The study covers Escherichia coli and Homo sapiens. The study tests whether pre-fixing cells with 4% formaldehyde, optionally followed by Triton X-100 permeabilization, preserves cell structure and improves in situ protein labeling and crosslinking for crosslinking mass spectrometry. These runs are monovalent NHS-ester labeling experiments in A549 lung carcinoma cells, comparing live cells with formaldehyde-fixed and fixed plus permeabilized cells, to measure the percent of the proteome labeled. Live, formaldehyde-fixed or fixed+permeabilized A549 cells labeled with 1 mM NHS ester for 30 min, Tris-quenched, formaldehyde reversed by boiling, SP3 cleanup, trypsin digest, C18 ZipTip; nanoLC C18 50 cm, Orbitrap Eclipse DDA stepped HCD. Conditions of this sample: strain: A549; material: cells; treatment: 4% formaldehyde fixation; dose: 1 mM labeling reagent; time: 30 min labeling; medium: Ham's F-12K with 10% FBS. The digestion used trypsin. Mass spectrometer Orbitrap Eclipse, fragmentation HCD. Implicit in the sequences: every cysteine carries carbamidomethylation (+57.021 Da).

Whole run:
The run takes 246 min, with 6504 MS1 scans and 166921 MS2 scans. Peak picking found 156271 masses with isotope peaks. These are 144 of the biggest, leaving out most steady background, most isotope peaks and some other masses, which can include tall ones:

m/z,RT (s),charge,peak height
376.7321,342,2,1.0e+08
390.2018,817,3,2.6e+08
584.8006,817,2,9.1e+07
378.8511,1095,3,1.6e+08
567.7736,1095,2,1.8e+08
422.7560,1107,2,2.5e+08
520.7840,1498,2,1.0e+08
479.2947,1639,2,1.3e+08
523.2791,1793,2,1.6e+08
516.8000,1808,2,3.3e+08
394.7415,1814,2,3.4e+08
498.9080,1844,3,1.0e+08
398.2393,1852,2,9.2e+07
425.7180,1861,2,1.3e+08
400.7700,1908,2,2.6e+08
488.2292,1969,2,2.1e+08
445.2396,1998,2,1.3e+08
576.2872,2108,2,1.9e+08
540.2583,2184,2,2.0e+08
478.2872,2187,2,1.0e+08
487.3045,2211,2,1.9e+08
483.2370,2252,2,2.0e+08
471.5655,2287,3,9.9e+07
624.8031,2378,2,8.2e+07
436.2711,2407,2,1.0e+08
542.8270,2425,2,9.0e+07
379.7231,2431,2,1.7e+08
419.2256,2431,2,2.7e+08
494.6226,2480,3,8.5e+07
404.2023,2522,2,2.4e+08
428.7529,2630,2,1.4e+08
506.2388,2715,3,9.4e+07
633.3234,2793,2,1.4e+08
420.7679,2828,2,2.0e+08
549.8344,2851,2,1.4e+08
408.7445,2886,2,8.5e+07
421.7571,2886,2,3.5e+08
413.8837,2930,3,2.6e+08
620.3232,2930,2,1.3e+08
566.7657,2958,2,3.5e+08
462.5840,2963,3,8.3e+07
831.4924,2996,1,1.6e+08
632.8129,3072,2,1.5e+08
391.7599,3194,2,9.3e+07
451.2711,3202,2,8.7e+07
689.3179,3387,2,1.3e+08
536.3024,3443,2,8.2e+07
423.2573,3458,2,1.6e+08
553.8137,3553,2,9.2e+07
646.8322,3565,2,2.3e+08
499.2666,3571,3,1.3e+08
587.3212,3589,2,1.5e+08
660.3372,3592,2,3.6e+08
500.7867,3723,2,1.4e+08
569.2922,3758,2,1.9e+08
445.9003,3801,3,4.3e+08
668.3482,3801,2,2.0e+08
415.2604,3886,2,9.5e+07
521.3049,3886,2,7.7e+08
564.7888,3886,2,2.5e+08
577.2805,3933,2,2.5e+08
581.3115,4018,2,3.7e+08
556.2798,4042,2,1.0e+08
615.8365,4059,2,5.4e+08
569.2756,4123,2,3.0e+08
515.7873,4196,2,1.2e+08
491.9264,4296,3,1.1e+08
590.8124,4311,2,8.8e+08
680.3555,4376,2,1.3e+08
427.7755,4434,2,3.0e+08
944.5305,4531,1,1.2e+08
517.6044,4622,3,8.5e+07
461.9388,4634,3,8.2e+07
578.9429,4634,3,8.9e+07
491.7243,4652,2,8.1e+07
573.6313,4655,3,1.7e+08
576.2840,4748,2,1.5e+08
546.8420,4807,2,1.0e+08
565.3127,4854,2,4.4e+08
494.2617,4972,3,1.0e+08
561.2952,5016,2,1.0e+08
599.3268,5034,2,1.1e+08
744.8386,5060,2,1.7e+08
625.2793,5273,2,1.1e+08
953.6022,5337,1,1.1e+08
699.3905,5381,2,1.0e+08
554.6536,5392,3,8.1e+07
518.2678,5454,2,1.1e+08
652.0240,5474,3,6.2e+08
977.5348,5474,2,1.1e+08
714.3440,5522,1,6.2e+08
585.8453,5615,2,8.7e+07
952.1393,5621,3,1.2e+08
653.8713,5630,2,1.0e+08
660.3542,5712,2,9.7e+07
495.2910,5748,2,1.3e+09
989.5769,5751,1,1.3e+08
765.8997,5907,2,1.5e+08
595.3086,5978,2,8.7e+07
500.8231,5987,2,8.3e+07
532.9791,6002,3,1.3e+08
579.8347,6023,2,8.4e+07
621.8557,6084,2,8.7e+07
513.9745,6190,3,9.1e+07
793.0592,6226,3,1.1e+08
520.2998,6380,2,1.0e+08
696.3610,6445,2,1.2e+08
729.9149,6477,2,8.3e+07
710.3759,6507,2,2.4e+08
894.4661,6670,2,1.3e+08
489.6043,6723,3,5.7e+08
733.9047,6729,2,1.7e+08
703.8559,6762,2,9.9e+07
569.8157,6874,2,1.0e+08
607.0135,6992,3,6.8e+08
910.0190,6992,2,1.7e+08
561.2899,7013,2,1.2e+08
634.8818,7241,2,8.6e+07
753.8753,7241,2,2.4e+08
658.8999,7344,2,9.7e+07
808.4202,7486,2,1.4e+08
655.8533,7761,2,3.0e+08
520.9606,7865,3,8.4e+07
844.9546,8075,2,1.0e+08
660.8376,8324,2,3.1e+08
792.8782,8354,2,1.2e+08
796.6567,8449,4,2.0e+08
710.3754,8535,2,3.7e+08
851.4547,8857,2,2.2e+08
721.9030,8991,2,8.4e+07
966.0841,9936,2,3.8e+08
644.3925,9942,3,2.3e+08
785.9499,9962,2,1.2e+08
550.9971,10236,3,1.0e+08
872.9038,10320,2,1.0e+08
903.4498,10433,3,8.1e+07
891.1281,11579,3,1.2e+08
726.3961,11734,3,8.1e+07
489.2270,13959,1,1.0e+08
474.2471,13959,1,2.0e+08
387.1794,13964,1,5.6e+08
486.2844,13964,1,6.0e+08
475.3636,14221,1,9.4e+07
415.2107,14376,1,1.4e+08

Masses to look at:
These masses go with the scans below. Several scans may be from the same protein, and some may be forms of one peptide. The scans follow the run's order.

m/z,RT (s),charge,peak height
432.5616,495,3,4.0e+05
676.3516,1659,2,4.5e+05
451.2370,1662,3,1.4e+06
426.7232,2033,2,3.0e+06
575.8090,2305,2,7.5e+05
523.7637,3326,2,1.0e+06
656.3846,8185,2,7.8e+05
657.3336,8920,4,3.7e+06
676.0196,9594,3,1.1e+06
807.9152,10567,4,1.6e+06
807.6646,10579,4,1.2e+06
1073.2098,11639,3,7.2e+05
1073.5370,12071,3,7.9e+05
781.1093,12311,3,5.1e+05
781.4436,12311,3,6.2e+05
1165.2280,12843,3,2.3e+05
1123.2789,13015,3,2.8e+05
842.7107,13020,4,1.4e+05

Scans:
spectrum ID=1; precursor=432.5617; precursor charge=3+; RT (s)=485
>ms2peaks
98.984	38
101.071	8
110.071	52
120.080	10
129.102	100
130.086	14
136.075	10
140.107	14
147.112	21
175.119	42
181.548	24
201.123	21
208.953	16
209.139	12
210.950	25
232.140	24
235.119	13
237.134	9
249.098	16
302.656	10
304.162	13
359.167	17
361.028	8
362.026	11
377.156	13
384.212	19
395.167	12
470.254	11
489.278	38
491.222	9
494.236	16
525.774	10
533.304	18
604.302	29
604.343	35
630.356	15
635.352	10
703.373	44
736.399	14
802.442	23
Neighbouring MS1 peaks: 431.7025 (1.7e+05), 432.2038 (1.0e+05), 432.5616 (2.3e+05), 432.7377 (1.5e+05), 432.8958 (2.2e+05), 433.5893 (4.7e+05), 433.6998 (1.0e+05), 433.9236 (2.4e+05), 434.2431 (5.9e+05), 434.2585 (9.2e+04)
Candidate: VEQHVVDGKER
Probability correct: 0.99
Other candidates: none
Protein: RNA-splicing ligase RtcB homolog (RTCB, Q9Y3I0)
Labelled peaks: {"175.12": "y1", "304.16": "y2", "489.28": "y4", "604.30": "y5", "302.66": "y5++", "703.37": "y6", "802.44": "y7", "470.25": "y8++", "494.24": "b4", "525.77": "y9-NH3++", "201.12": "a2", "377.16": "internal EQH-H2O", "395.17": "internal EQH", "101.07": "Imm-Q", "110.07": "Imm-H"}

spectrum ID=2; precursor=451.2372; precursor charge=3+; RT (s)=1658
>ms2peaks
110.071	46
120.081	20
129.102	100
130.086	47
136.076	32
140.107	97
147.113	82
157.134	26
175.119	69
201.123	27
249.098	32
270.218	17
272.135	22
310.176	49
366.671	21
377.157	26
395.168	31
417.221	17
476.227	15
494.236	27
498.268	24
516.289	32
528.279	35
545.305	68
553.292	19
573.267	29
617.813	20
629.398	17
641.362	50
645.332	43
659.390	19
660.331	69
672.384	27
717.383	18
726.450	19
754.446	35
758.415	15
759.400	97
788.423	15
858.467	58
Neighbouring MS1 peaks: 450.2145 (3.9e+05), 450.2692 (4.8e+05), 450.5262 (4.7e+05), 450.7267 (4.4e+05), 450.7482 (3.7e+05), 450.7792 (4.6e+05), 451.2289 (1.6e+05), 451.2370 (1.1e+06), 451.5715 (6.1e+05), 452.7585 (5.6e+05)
Relative to scan 1, this peptide measures about 56.03 Da heavier. Recurring here: scan 1's b4 and y1. Shifted by that mass, divided by the ion's charge: that scan's y4 to 545.31, y5 to 660.33, y6 to 759.40, y7 to 858.47, y8++ to 498.27.
Candidate: VEQHVVDGK(+56.03)ER
Probability correct: 0.90
Other candidates: none
Protein: RNA-splicing ligase RtcB homolog (RTCB, Q9Y3I0)
Labelled peaks: {"175.12": "y1", "545.31": "y4", "660.33": "y5", "759.40": "y6", "858.47": "y7", "498.27": "y8++", "494.24": "b4", "528.28": "y4-NH3", "553.29": "y9-H2O++", "617.81": "y10-H2O++", "476.23": "b4-H2O", "201.12": "a2", "377.16": "internal EQH-H2O", "395.17": "internal EQH", "110.07": "Imm-H"}

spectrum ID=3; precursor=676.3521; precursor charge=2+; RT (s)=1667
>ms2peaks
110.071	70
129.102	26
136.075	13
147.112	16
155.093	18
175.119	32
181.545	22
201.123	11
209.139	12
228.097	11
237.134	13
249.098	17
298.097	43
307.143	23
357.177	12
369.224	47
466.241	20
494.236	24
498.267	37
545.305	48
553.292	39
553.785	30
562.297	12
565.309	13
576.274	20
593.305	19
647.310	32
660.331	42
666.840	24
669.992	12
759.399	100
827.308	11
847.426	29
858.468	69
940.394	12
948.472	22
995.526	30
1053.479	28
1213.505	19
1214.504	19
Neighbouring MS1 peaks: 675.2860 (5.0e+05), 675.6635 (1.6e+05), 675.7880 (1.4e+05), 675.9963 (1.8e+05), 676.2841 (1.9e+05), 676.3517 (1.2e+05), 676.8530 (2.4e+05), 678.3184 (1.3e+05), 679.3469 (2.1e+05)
The same neutral mass as scan 2, at another charge and at about the same time. Shared peaks include that scan's b4, y1, y4, y5, y6, y7 and y8++.
Candidate: VEQHVVDGK(+56.03)ER
Probability correct: 0.90
Other candidates: none
Protein: RNA-splicing ligase RtcB homolog (RTCB, Q9Y3I0)
Labelled peaks: {"175.12": "y1", "545.31": "y4", "660.33": "y5", "759.40": "y6", "858.47": "y7", "995.53": "y8", "498.27": "y8++", "562.30": "y9++", "357.18": "b3", "494.24": "b4", "593.31": "b5", "553.29": "y9-H2O++", "553.79": "y9-NH3++", "576.27": "b5-NH3", "201.12": "a2", "466.24": "a4", "565.31": "a5", "209.14": "internal HV-CO", "237.13": "internal HV", "110.07": "Imm-H"}

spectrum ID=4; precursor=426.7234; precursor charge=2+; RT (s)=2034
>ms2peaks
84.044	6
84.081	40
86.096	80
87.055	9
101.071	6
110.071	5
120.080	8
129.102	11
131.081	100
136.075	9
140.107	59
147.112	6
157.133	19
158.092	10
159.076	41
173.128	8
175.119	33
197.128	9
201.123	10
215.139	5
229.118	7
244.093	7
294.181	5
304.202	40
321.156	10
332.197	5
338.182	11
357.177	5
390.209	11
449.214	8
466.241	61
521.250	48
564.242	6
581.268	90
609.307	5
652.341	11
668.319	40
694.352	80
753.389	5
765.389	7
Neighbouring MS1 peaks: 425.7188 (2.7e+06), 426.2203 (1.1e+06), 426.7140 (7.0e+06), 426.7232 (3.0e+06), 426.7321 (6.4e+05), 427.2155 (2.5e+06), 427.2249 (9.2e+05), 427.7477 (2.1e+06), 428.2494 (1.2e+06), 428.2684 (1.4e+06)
Candidate: ALMAQYR
Probability correct: 0.95
Other candidates: none
Protein: Glyoxylate carboligase (gcl, P0AEP8, Escherichia coli)
Labelled peaks: {"175.12": "y1", "338.18": "y2", "466.24": "y3", "668.32": "y5", "158.09": "y1-NH3", "321.16": "y2-NH3", "449.21": "y3-NH3", "157.13": "a2", "84.04": "Imm-Q-NH3", "86.10": "Imm-L/I", "101.07": "Imm-Q", "136.08": "Imm-Y"}

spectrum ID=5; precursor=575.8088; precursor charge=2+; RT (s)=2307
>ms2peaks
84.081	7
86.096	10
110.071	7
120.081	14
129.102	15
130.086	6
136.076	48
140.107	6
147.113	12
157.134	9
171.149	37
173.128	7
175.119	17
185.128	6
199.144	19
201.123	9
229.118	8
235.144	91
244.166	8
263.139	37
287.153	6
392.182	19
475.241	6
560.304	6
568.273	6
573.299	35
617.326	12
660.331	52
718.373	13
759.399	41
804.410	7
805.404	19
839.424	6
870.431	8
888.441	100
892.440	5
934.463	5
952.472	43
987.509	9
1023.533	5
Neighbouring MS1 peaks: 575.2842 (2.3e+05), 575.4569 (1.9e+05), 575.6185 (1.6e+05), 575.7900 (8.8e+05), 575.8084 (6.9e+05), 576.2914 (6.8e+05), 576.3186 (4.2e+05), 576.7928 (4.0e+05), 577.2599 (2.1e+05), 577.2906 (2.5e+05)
Candidate: VVFSTGPQSTK
Probability correct: 0.99
Other candidates: none
Protein: Protein arginine N-methyltransferase 3 (PRMT3, O60678)
Labelled peaks: {"147.11": "y1", "560.30": "y5", "617.33": "y6", "718.37": "y7", "805.40": "y8", "952.47": "y9", "199.14": "b2", "129.10": "y1-H2O", "130.09": "y1-NH3", "934.46": "y9-H2O", "573.30": "b6-H2O", "171.15": "a2", "84.08": "Imm-K-NH3", "120.08": "Imm-F"}
Probable second peptide in the scan: YVEVSPATER, 2+, precursor 575.79. Ions: y1 175.12, b2 263.14, b3 392.18, y6 660.33, y7 759.40, y8 888.44, y9 987.51

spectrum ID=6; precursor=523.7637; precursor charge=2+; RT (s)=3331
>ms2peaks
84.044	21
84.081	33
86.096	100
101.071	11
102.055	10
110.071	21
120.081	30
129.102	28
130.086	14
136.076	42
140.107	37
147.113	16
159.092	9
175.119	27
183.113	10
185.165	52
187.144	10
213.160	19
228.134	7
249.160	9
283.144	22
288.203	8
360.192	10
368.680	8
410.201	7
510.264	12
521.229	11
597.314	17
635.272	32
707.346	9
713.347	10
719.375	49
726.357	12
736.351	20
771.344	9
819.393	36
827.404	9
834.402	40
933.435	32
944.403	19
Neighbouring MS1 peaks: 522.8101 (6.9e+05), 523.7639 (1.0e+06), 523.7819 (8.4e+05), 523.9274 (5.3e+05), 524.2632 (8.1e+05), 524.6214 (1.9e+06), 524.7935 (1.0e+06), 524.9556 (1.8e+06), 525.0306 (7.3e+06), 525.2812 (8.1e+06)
Candidate: INK(+56.03)NCWR
Probability correct: 0.90
Other candidates: none
Protein: RNA-splicing ligase RtcB homolog (RTCB, Q9Y3I0)
Labelled peaks: {"175.12": "y1", "521.23": "y3", "635.27": "y4", "819.39": "y5", "410.20": "y5++", "933.44": "y6", "228.13": "b2", "86.10": "Imm-L/I", "159.09": "Imm-W"}

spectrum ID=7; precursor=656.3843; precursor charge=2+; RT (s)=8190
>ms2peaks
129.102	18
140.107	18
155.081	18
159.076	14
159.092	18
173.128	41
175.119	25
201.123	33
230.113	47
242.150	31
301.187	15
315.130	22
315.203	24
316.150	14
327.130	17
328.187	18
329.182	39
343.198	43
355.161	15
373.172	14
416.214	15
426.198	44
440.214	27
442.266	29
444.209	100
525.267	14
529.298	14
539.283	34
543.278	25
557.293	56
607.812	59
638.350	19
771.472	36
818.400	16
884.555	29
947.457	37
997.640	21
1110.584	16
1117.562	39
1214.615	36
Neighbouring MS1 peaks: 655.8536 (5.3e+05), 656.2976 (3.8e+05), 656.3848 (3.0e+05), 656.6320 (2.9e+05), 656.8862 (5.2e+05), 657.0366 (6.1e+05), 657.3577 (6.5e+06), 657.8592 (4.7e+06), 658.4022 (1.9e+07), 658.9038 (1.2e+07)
Candidate: DAQLIK(+56.03)ELGLR
Probability correct: 0.35
Other candidates: none
Protein: Persulfide dioxygenase ETHE1, mitochondrial (ETHE1, O95571), if the peptide is right
Labelled peaks: {"175.12": "y1", "771.47": "y6", "884.56": "y7", "997.64": "y8", "315.13": "b3", "159.08": "a2"}

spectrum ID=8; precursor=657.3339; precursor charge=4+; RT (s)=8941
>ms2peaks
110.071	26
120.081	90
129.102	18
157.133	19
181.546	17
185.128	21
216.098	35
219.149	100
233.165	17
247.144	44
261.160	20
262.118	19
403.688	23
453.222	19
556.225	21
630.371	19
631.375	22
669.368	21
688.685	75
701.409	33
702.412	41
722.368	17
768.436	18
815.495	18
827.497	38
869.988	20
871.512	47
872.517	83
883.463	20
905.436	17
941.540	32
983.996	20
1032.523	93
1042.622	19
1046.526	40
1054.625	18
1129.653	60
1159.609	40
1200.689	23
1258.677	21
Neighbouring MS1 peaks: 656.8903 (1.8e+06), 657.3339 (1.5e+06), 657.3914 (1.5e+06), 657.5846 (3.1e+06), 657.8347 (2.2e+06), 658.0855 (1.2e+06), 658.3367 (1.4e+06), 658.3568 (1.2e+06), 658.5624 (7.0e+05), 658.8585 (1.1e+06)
Candidate: VFNTTPDDLDLHVIYDVSHNIAK
Probability correct: 0.90
Other candidates: none
Protein: RNA-splicing ligase RtcB homolog (RTCB, Q9Y3I0)
Labelled peaks: {"669.37": "y6", "768.44": "y7", "883.46": "y8", "1046.53": "y9", "1159.61": "y10", "1258.68": "y11", "984.00": "y17++", "1032.52": "y18++", "688.69": "y18+++", "722.37": "y19+++", "247.14": "b2", "129.10": "y1-H2O", "219.15": "a2", "157.13": "internal IA-CO", "185.13": "internal IA", "216.10": "internal NT", "262.12": "internal FN", "556.23": "internal PDDLD", "110.07": "Imm-H", "120.08": "Imm-F"}

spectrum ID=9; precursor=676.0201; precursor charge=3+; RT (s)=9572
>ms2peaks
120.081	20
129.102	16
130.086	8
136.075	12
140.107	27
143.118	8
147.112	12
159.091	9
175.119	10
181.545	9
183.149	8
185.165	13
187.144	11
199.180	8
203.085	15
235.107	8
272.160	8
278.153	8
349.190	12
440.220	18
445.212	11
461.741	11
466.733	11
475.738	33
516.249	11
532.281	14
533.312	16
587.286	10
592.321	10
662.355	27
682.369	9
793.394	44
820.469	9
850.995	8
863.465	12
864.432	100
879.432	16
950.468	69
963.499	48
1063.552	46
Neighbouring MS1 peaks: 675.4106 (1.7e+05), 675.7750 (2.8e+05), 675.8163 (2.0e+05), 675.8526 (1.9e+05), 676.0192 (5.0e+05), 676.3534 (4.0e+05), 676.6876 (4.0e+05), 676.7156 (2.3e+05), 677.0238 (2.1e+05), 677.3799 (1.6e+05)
Candidate: GLGHQVATDALVAMEK(+56.03)AMK
Probability correct: 0.90
Other candidates: none
Protein: RNA-splicing ligase RtcB homolog (RTCB, Q9Y3I0)
Labelled peaks: {"147.11": "y1", "278.15": "y2", "349.19": "y3", "533.31": "y4", "662.36": "y5", "793.39": "y6", "864.43": "y7", "963.50": "y8", "592.32": "b6", "879.43": "b9", "440.22": "b9++", "950.47": "b10", "475.74": "b10++", "1063.55": "b11", "532.28": "b11++", "129.10": "y1-H2O", "130.09": "y1-NH3", "466.73": "b10-H2O++", "143.12": "a2", "203.09": "internal AM", "272.16": "internal VAT", "445.21": "internal MEK(+56.03)", "516.25": "internal AMEK(+56.03)"}

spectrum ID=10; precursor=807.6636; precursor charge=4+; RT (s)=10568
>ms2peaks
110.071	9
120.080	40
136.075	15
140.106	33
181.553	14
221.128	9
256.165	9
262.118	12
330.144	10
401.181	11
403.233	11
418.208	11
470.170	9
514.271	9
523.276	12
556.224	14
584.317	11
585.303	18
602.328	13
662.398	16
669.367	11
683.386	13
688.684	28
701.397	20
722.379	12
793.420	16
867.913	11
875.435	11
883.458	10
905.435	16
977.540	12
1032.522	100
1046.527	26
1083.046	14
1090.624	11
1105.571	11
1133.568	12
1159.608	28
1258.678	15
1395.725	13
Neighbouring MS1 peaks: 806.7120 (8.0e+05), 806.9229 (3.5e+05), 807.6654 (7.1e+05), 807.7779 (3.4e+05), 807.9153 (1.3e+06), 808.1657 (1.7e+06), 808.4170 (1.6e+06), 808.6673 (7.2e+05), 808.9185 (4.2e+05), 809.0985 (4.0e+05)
Candidate: QAFAK(+56.03)VFNTTPDDLDLHVIYDVSHNIAK
Probability correct: 0.40
Other candidates: none
Protein: RNA-splicing ligase RtcB homolog (RTCB, Q9Y3I0), if the peptide is right
Labelled peaks: {"669.37": "y6", "883.46": "y8", "1046.53": "y9", "1159.61": "y10", "1258.68": "y11", "1395.73": "y12", "1032.52": "y18++", "688.68": "y18+++", "1083.05": "y19++", "1133.57": "y20++", "418.21": "b4", "602.33": "b5", "701.40": "b6", "330.14": "b3-NH3", "401.18": "b4-NH3", "584.32": "b5-H2O", "585.30": "b5-NH3", "683.39": "b6-H2O", "523.28": "b9-H2O++", "256.17": "internal AK(+56.03)", "262.12": "internal FN", "403.23": "internal FAK(+56.03)", "556.22": "internal PDDLD", "110.07": "Imm-H", "120.08": "Imm-F", "136.08": "Imm-Y"}

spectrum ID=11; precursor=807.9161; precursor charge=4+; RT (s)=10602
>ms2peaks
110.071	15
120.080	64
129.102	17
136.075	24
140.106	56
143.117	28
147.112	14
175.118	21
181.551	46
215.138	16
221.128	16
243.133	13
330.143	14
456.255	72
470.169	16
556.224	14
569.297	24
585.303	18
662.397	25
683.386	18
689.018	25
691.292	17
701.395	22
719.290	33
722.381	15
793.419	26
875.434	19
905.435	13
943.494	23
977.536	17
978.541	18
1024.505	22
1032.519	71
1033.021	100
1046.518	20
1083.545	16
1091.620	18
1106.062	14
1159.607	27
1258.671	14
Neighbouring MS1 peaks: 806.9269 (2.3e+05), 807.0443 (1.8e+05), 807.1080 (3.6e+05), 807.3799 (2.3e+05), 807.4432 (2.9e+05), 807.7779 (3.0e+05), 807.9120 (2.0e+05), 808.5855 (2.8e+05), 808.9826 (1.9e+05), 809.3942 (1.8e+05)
Candidate: QAFAK(+56.03)VFNTTPDDLDLHVIYDVSHNIAK with an M+1 precursor
Probability correct: 0.40
Other candidates: none
Protein: RNA-splicing ligase RtcB homolog (RTCB, Q9Y3I0), if the peptide is right
Labelled peaks: {"147.11": "y1", "1046.52": "y9", "1159.61": "y10", "1258.67": "y11", "1032.52": "y18++", "701.40": "b6", "129.10": "y1-H2O", "330.14": "b3-NH3", "585.30": "b5-NH3", "683.39": "b6-H2O", "556.22": "internal PDDLD", "110.07": "Imm-H", "120.08": "Imm-F", "136.08": "Imm-Y", "1033.02": "y18++ M+1"}

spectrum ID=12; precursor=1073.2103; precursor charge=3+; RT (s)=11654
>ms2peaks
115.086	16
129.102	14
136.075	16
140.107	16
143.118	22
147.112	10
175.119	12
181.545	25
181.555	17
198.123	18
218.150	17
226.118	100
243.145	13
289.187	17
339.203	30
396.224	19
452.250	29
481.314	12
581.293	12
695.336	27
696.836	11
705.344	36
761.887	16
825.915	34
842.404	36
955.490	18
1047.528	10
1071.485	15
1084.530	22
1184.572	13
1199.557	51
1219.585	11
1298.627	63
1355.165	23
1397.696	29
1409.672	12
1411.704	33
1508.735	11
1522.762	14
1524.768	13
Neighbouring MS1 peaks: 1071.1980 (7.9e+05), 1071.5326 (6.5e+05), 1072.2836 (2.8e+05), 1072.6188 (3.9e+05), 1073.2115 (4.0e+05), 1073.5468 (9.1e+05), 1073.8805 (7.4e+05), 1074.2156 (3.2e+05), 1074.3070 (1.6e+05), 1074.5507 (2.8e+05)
Candidate: GLPQLGTLGAGNHYAEIQVVDEIFNEYAAK
Probability correct: 0.99
Other candidates: none
Protein: RNA-splicing ligase RtcB homolog (RTCB, Q9Y3I0)
Labelled peaks: {"147.11": "y1", "218.15": "y2", "289.19": "y3", "452.25": "y4", "581.29": "y5", "695.34": "y6", "842.40": "y7", "955.49": "y8", "1084.53": "y9", "1199.56": "y10", "1298.63": "y11", "1397.70": "y12", "1219.59": "y22++", "1355.17": "y25++", "1411.70": "y26++", "396.22": "b4", "129.10": "y1-H2O", "1508.74": "y13-NH3", "143.12": "a2", "198.12": "internal PQ-CO", "226.12": "internal PQ", "339.20": "internal LPQ", "136.08": "Imm-Y"}

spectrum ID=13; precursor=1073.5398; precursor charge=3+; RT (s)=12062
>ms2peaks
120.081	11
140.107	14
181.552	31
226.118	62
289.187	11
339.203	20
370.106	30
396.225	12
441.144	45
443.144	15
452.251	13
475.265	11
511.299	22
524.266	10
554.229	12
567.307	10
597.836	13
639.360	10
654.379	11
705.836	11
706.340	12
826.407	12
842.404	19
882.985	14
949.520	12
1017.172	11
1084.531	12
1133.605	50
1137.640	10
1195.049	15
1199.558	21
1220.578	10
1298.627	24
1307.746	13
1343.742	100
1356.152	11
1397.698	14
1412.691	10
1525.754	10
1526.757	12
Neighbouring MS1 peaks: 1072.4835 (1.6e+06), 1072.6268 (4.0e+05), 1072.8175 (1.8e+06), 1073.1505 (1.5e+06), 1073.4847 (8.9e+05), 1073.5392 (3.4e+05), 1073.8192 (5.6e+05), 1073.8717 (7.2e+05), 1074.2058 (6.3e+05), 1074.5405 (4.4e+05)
Compared with scan 12, the neutral mass is about 0.99 Da heavier. Shared peaks include scan 12's b4, y3, y4, y7, y9, y10, y11 and y12.
Candidate: GLPQLGTLGAGN(+0.98)HYAEIQVVDEIFNEYAAK
Probability correct: 0.75
Other candidates: GLPQLGTLGAGNHYAEIQVVDEIFNEYAAK with an M+1 precursor 0.05
Protein: RNA-splicing ligase RtcB homolog (RTCB, Q9Y3I0)
Labelled peaks (first sequence): {"289.19": "y3", "452.25": "y4", "842.40": "y7", "1084.53": "y9", "1199.56": "y10", "1298.63": "y11", "1397.70": "y12", "1525.75": "y13", "396.23": "b4", "120.08": "Imm-F", "1526.76": "y13 M+1"}

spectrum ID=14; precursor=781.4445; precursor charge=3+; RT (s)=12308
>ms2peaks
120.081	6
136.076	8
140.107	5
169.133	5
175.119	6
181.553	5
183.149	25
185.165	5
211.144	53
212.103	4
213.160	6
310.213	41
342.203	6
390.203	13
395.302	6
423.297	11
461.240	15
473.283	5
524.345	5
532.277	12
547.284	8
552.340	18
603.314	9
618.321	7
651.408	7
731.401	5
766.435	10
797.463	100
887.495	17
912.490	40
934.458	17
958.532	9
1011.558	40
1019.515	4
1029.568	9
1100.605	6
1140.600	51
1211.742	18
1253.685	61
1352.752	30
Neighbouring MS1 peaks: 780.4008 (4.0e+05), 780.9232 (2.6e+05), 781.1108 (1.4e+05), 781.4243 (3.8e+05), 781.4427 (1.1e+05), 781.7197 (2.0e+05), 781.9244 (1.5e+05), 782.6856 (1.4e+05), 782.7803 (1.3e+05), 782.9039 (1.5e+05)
Candidate: FAGLHFFNPVPVMKLVEVIK(+56.03) with an M+1 precursor
Probability correct: 0.40
Other candidates: none
Protein: Hydroxyacyl-coenzyme A dehydrogenase, mitochondrial (HADH, Q16836), if the peptide is right
Labelled peaks: {"1211.74": "y10", "934.46": "b8", "120.08": "Imm-F"}

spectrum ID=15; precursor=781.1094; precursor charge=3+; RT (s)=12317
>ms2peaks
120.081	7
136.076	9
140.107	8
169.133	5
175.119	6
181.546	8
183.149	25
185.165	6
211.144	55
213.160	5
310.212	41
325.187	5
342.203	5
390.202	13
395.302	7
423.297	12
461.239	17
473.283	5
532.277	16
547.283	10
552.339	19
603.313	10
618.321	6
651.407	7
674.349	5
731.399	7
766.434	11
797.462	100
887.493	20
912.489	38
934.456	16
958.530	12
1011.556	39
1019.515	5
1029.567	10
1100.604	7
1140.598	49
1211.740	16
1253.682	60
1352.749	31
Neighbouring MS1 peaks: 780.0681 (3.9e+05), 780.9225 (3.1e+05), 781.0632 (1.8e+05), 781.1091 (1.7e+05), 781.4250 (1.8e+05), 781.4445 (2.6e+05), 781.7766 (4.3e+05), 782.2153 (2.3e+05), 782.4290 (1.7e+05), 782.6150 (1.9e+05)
Candidate: FAGLHFFNPVPVMKLVEVIK(+56.03)
Probability correct: 0.35
Other candidates: none
Protein: Hydroxyacyl-coenzyme A dehydrogenase, mitochondrial (HADH, Q16836), if the peptide is right
Labelled peaks: {"1211.74": "y10", "934.46": "b8", "120.08": "Imm-F"}

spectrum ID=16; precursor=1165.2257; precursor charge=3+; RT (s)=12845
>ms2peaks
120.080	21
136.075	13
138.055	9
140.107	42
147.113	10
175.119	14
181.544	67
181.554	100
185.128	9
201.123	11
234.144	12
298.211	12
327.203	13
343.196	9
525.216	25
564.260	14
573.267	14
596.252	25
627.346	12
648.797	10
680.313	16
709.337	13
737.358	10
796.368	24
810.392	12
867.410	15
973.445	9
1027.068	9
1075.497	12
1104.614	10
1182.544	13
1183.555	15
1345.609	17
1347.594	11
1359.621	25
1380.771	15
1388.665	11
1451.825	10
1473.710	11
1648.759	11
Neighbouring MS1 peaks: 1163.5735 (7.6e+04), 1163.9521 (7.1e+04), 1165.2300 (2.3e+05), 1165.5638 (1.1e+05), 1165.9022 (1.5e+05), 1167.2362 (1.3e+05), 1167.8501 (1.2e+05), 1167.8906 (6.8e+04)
Candidate: LALDCSGQQTAVDLFLLSSQYSDLASLACMSK with an M+1 precursor
Probability correct: 0.85
Other candidates: none
Protein: Protein transport protein Sec24B (SEC24B, O95487)
Labelled peaks: {"147.11": "y1", "234.14": "y2", "525.22": "y4", "596.25": "y5", "709.34": "y6", "796.37": "y7", "867.41": "y8", "1182.54": "y11", "1345.61": "y12", "1388.67": "y25++", "185.13": "b2", "298.21": "b3", "573.27": "b5", "973.45": "b9", "1359.62": "b13", "343.20": "internal ASLA", "120.08": "Imm-F", "136.08": "Imm-Y", "1183.56": "y11 M+1"}

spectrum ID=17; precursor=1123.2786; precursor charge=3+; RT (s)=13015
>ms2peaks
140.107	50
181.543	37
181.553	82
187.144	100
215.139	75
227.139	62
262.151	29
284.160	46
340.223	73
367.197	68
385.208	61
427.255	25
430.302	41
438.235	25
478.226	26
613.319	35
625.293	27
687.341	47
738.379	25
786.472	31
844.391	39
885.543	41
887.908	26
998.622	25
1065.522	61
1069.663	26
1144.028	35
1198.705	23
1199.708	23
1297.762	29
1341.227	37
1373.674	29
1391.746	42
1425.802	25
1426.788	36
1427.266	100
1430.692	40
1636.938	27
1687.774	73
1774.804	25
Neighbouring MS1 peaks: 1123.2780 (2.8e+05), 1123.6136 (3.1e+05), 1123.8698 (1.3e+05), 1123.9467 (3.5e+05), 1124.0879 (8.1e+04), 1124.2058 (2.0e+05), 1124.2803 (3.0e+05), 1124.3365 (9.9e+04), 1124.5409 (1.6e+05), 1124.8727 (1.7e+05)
Candidate: TLSTIATSTDAASVVHSTDLVVEAIVENLK(+56.03)VK
Probability correct: 0.40
Other candidates: none
Protein: Hydroxyacyl-coenzyme A dehydrogenase, mitochondrial (HADH, Q16836), if the peptide is right
Labelled peaks: {"430.30": "y3", "786.47": "y6", "885.54": "y7", "998.62": "y8", "1069.66": "y9", "1198.71": "y10", "1297.76": "y11", "215.14": "b2", "284.16": "b3-H2O", "385.21": "b4-H2O", "187.14": "a2", "427.26": "internal DLVV", "1199.71": "y10 M+1"}

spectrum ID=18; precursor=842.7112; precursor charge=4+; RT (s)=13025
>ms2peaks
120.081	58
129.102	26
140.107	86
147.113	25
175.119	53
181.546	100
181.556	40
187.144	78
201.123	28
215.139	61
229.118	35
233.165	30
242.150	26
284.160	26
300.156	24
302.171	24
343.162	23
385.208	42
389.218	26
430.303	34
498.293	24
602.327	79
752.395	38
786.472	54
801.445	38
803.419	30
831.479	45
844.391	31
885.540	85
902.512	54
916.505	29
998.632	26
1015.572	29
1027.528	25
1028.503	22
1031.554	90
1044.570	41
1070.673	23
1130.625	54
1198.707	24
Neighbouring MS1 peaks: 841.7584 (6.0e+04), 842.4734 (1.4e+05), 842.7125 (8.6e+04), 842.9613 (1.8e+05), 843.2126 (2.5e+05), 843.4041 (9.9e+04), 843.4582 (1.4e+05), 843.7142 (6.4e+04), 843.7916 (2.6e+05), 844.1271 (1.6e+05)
Candidate: TLSTIATSTDAASVVHSTDLVVEAIVENLK(+56.03)VK
Probability correct: 0.40
Other candidates: none
Protein: Hydroxyacyl-coenzyme A dehydrogenase, mitochondrial (HADH, Q16836), if the peptide is right
Labelled peaks: {"147.11": "y1", "430.30": "y3", "786.47": "y6", "885.54": "y7", "998.63": "y8", "1198.71": "y10", "215.14": "b2", "302.17": "b3", "129.10": "y1-H2O", "284.16": "b3-H2O", "385.21": "b4-H2O", "498.29": "b5-H2O", "187.14": "a2", "300.16": "internal VEA", "343.16": "internal VEN"}

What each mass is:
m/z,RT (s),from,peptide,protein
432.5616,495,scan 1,VEQHVVDGKER,RTCB
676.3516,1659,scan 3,VEQHVVDGK(+56.03)ER,RTCB
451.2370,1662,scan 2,VEQHVVDGK(+56.03)ER,RTCB
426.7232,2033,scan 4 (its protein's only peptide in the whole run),ALMAQYR,gcl (rests on one peptide)
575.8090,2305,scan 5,VVFSTGPQSTK,PRMT3
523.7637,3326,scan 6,INK(+56.03)NCWR,RTCB
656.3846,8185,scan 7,DAQLIK(+56.03)ELGLR (only a guess),"ETHE1, if the peptide is right"
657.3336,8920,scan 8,VFNTTPDDLDLHVIYDVSHNIAK,RTCB
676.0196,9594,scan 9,GLGHQVATDALVAMEK(+56.03)AMK,RTCB
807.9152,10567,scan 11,QAFAK(+56.03)VFNTTPDDLDLHVIYDVSHNIAK with an M+1 precursor (only a guess),"RTCB, if the peptide is right"
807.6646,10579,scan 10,QAFAK(+56.03)VFNTTPDDLDLHVIYDVSHNIAK (only a guess),"RTCB, if the peptide is right"
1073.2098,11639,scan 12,GLPQLGTLGAGNHYAEIQVVDEIFNEYAAK,RTCB
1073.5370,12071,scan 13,GLPQLGTLGAGN(+0.98)HYAEIQVVDEIFNEYAAK (modification uncertain),RTCB
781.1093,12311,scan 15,FAGLHFFNPVPVMKLVEVIK(+56.03) (only a guess),"HADH, if the peptide is right"
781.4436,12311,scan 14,FAGLHFFNPVPVMKLVEVIK(+56.03) with an M+1 precursor (only a guess),"HADH, if the peptide is right"
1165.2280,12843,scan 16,LALDCSGQQTAVDLFLLSSQYSDLASLACMSK with an M+1 precursor,SEC24B
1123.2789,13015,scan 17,TLSTIATSTDAASVVHSTDLVVEAIVENLK(+56.03)VK (only a guess),"HADH, if the peptide is right"
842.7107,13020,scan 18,TLSTIATSTDAASVVHSTDLVVEAIVENLK(+56.03)VK (only a guess),"HADH, if the peptide is right"

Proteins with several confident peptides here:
- Scans 1, 2, 3, 6, 8, 9, 12 and 13: 5 peptides of RNA-splicing ligase RtcB homolog (RTCB, Q9Y3I0). These scans cover residues 15-21, 215-244, 264-282 and 335-368 of its 505 residues. Scans 10 and 11 may belong here too.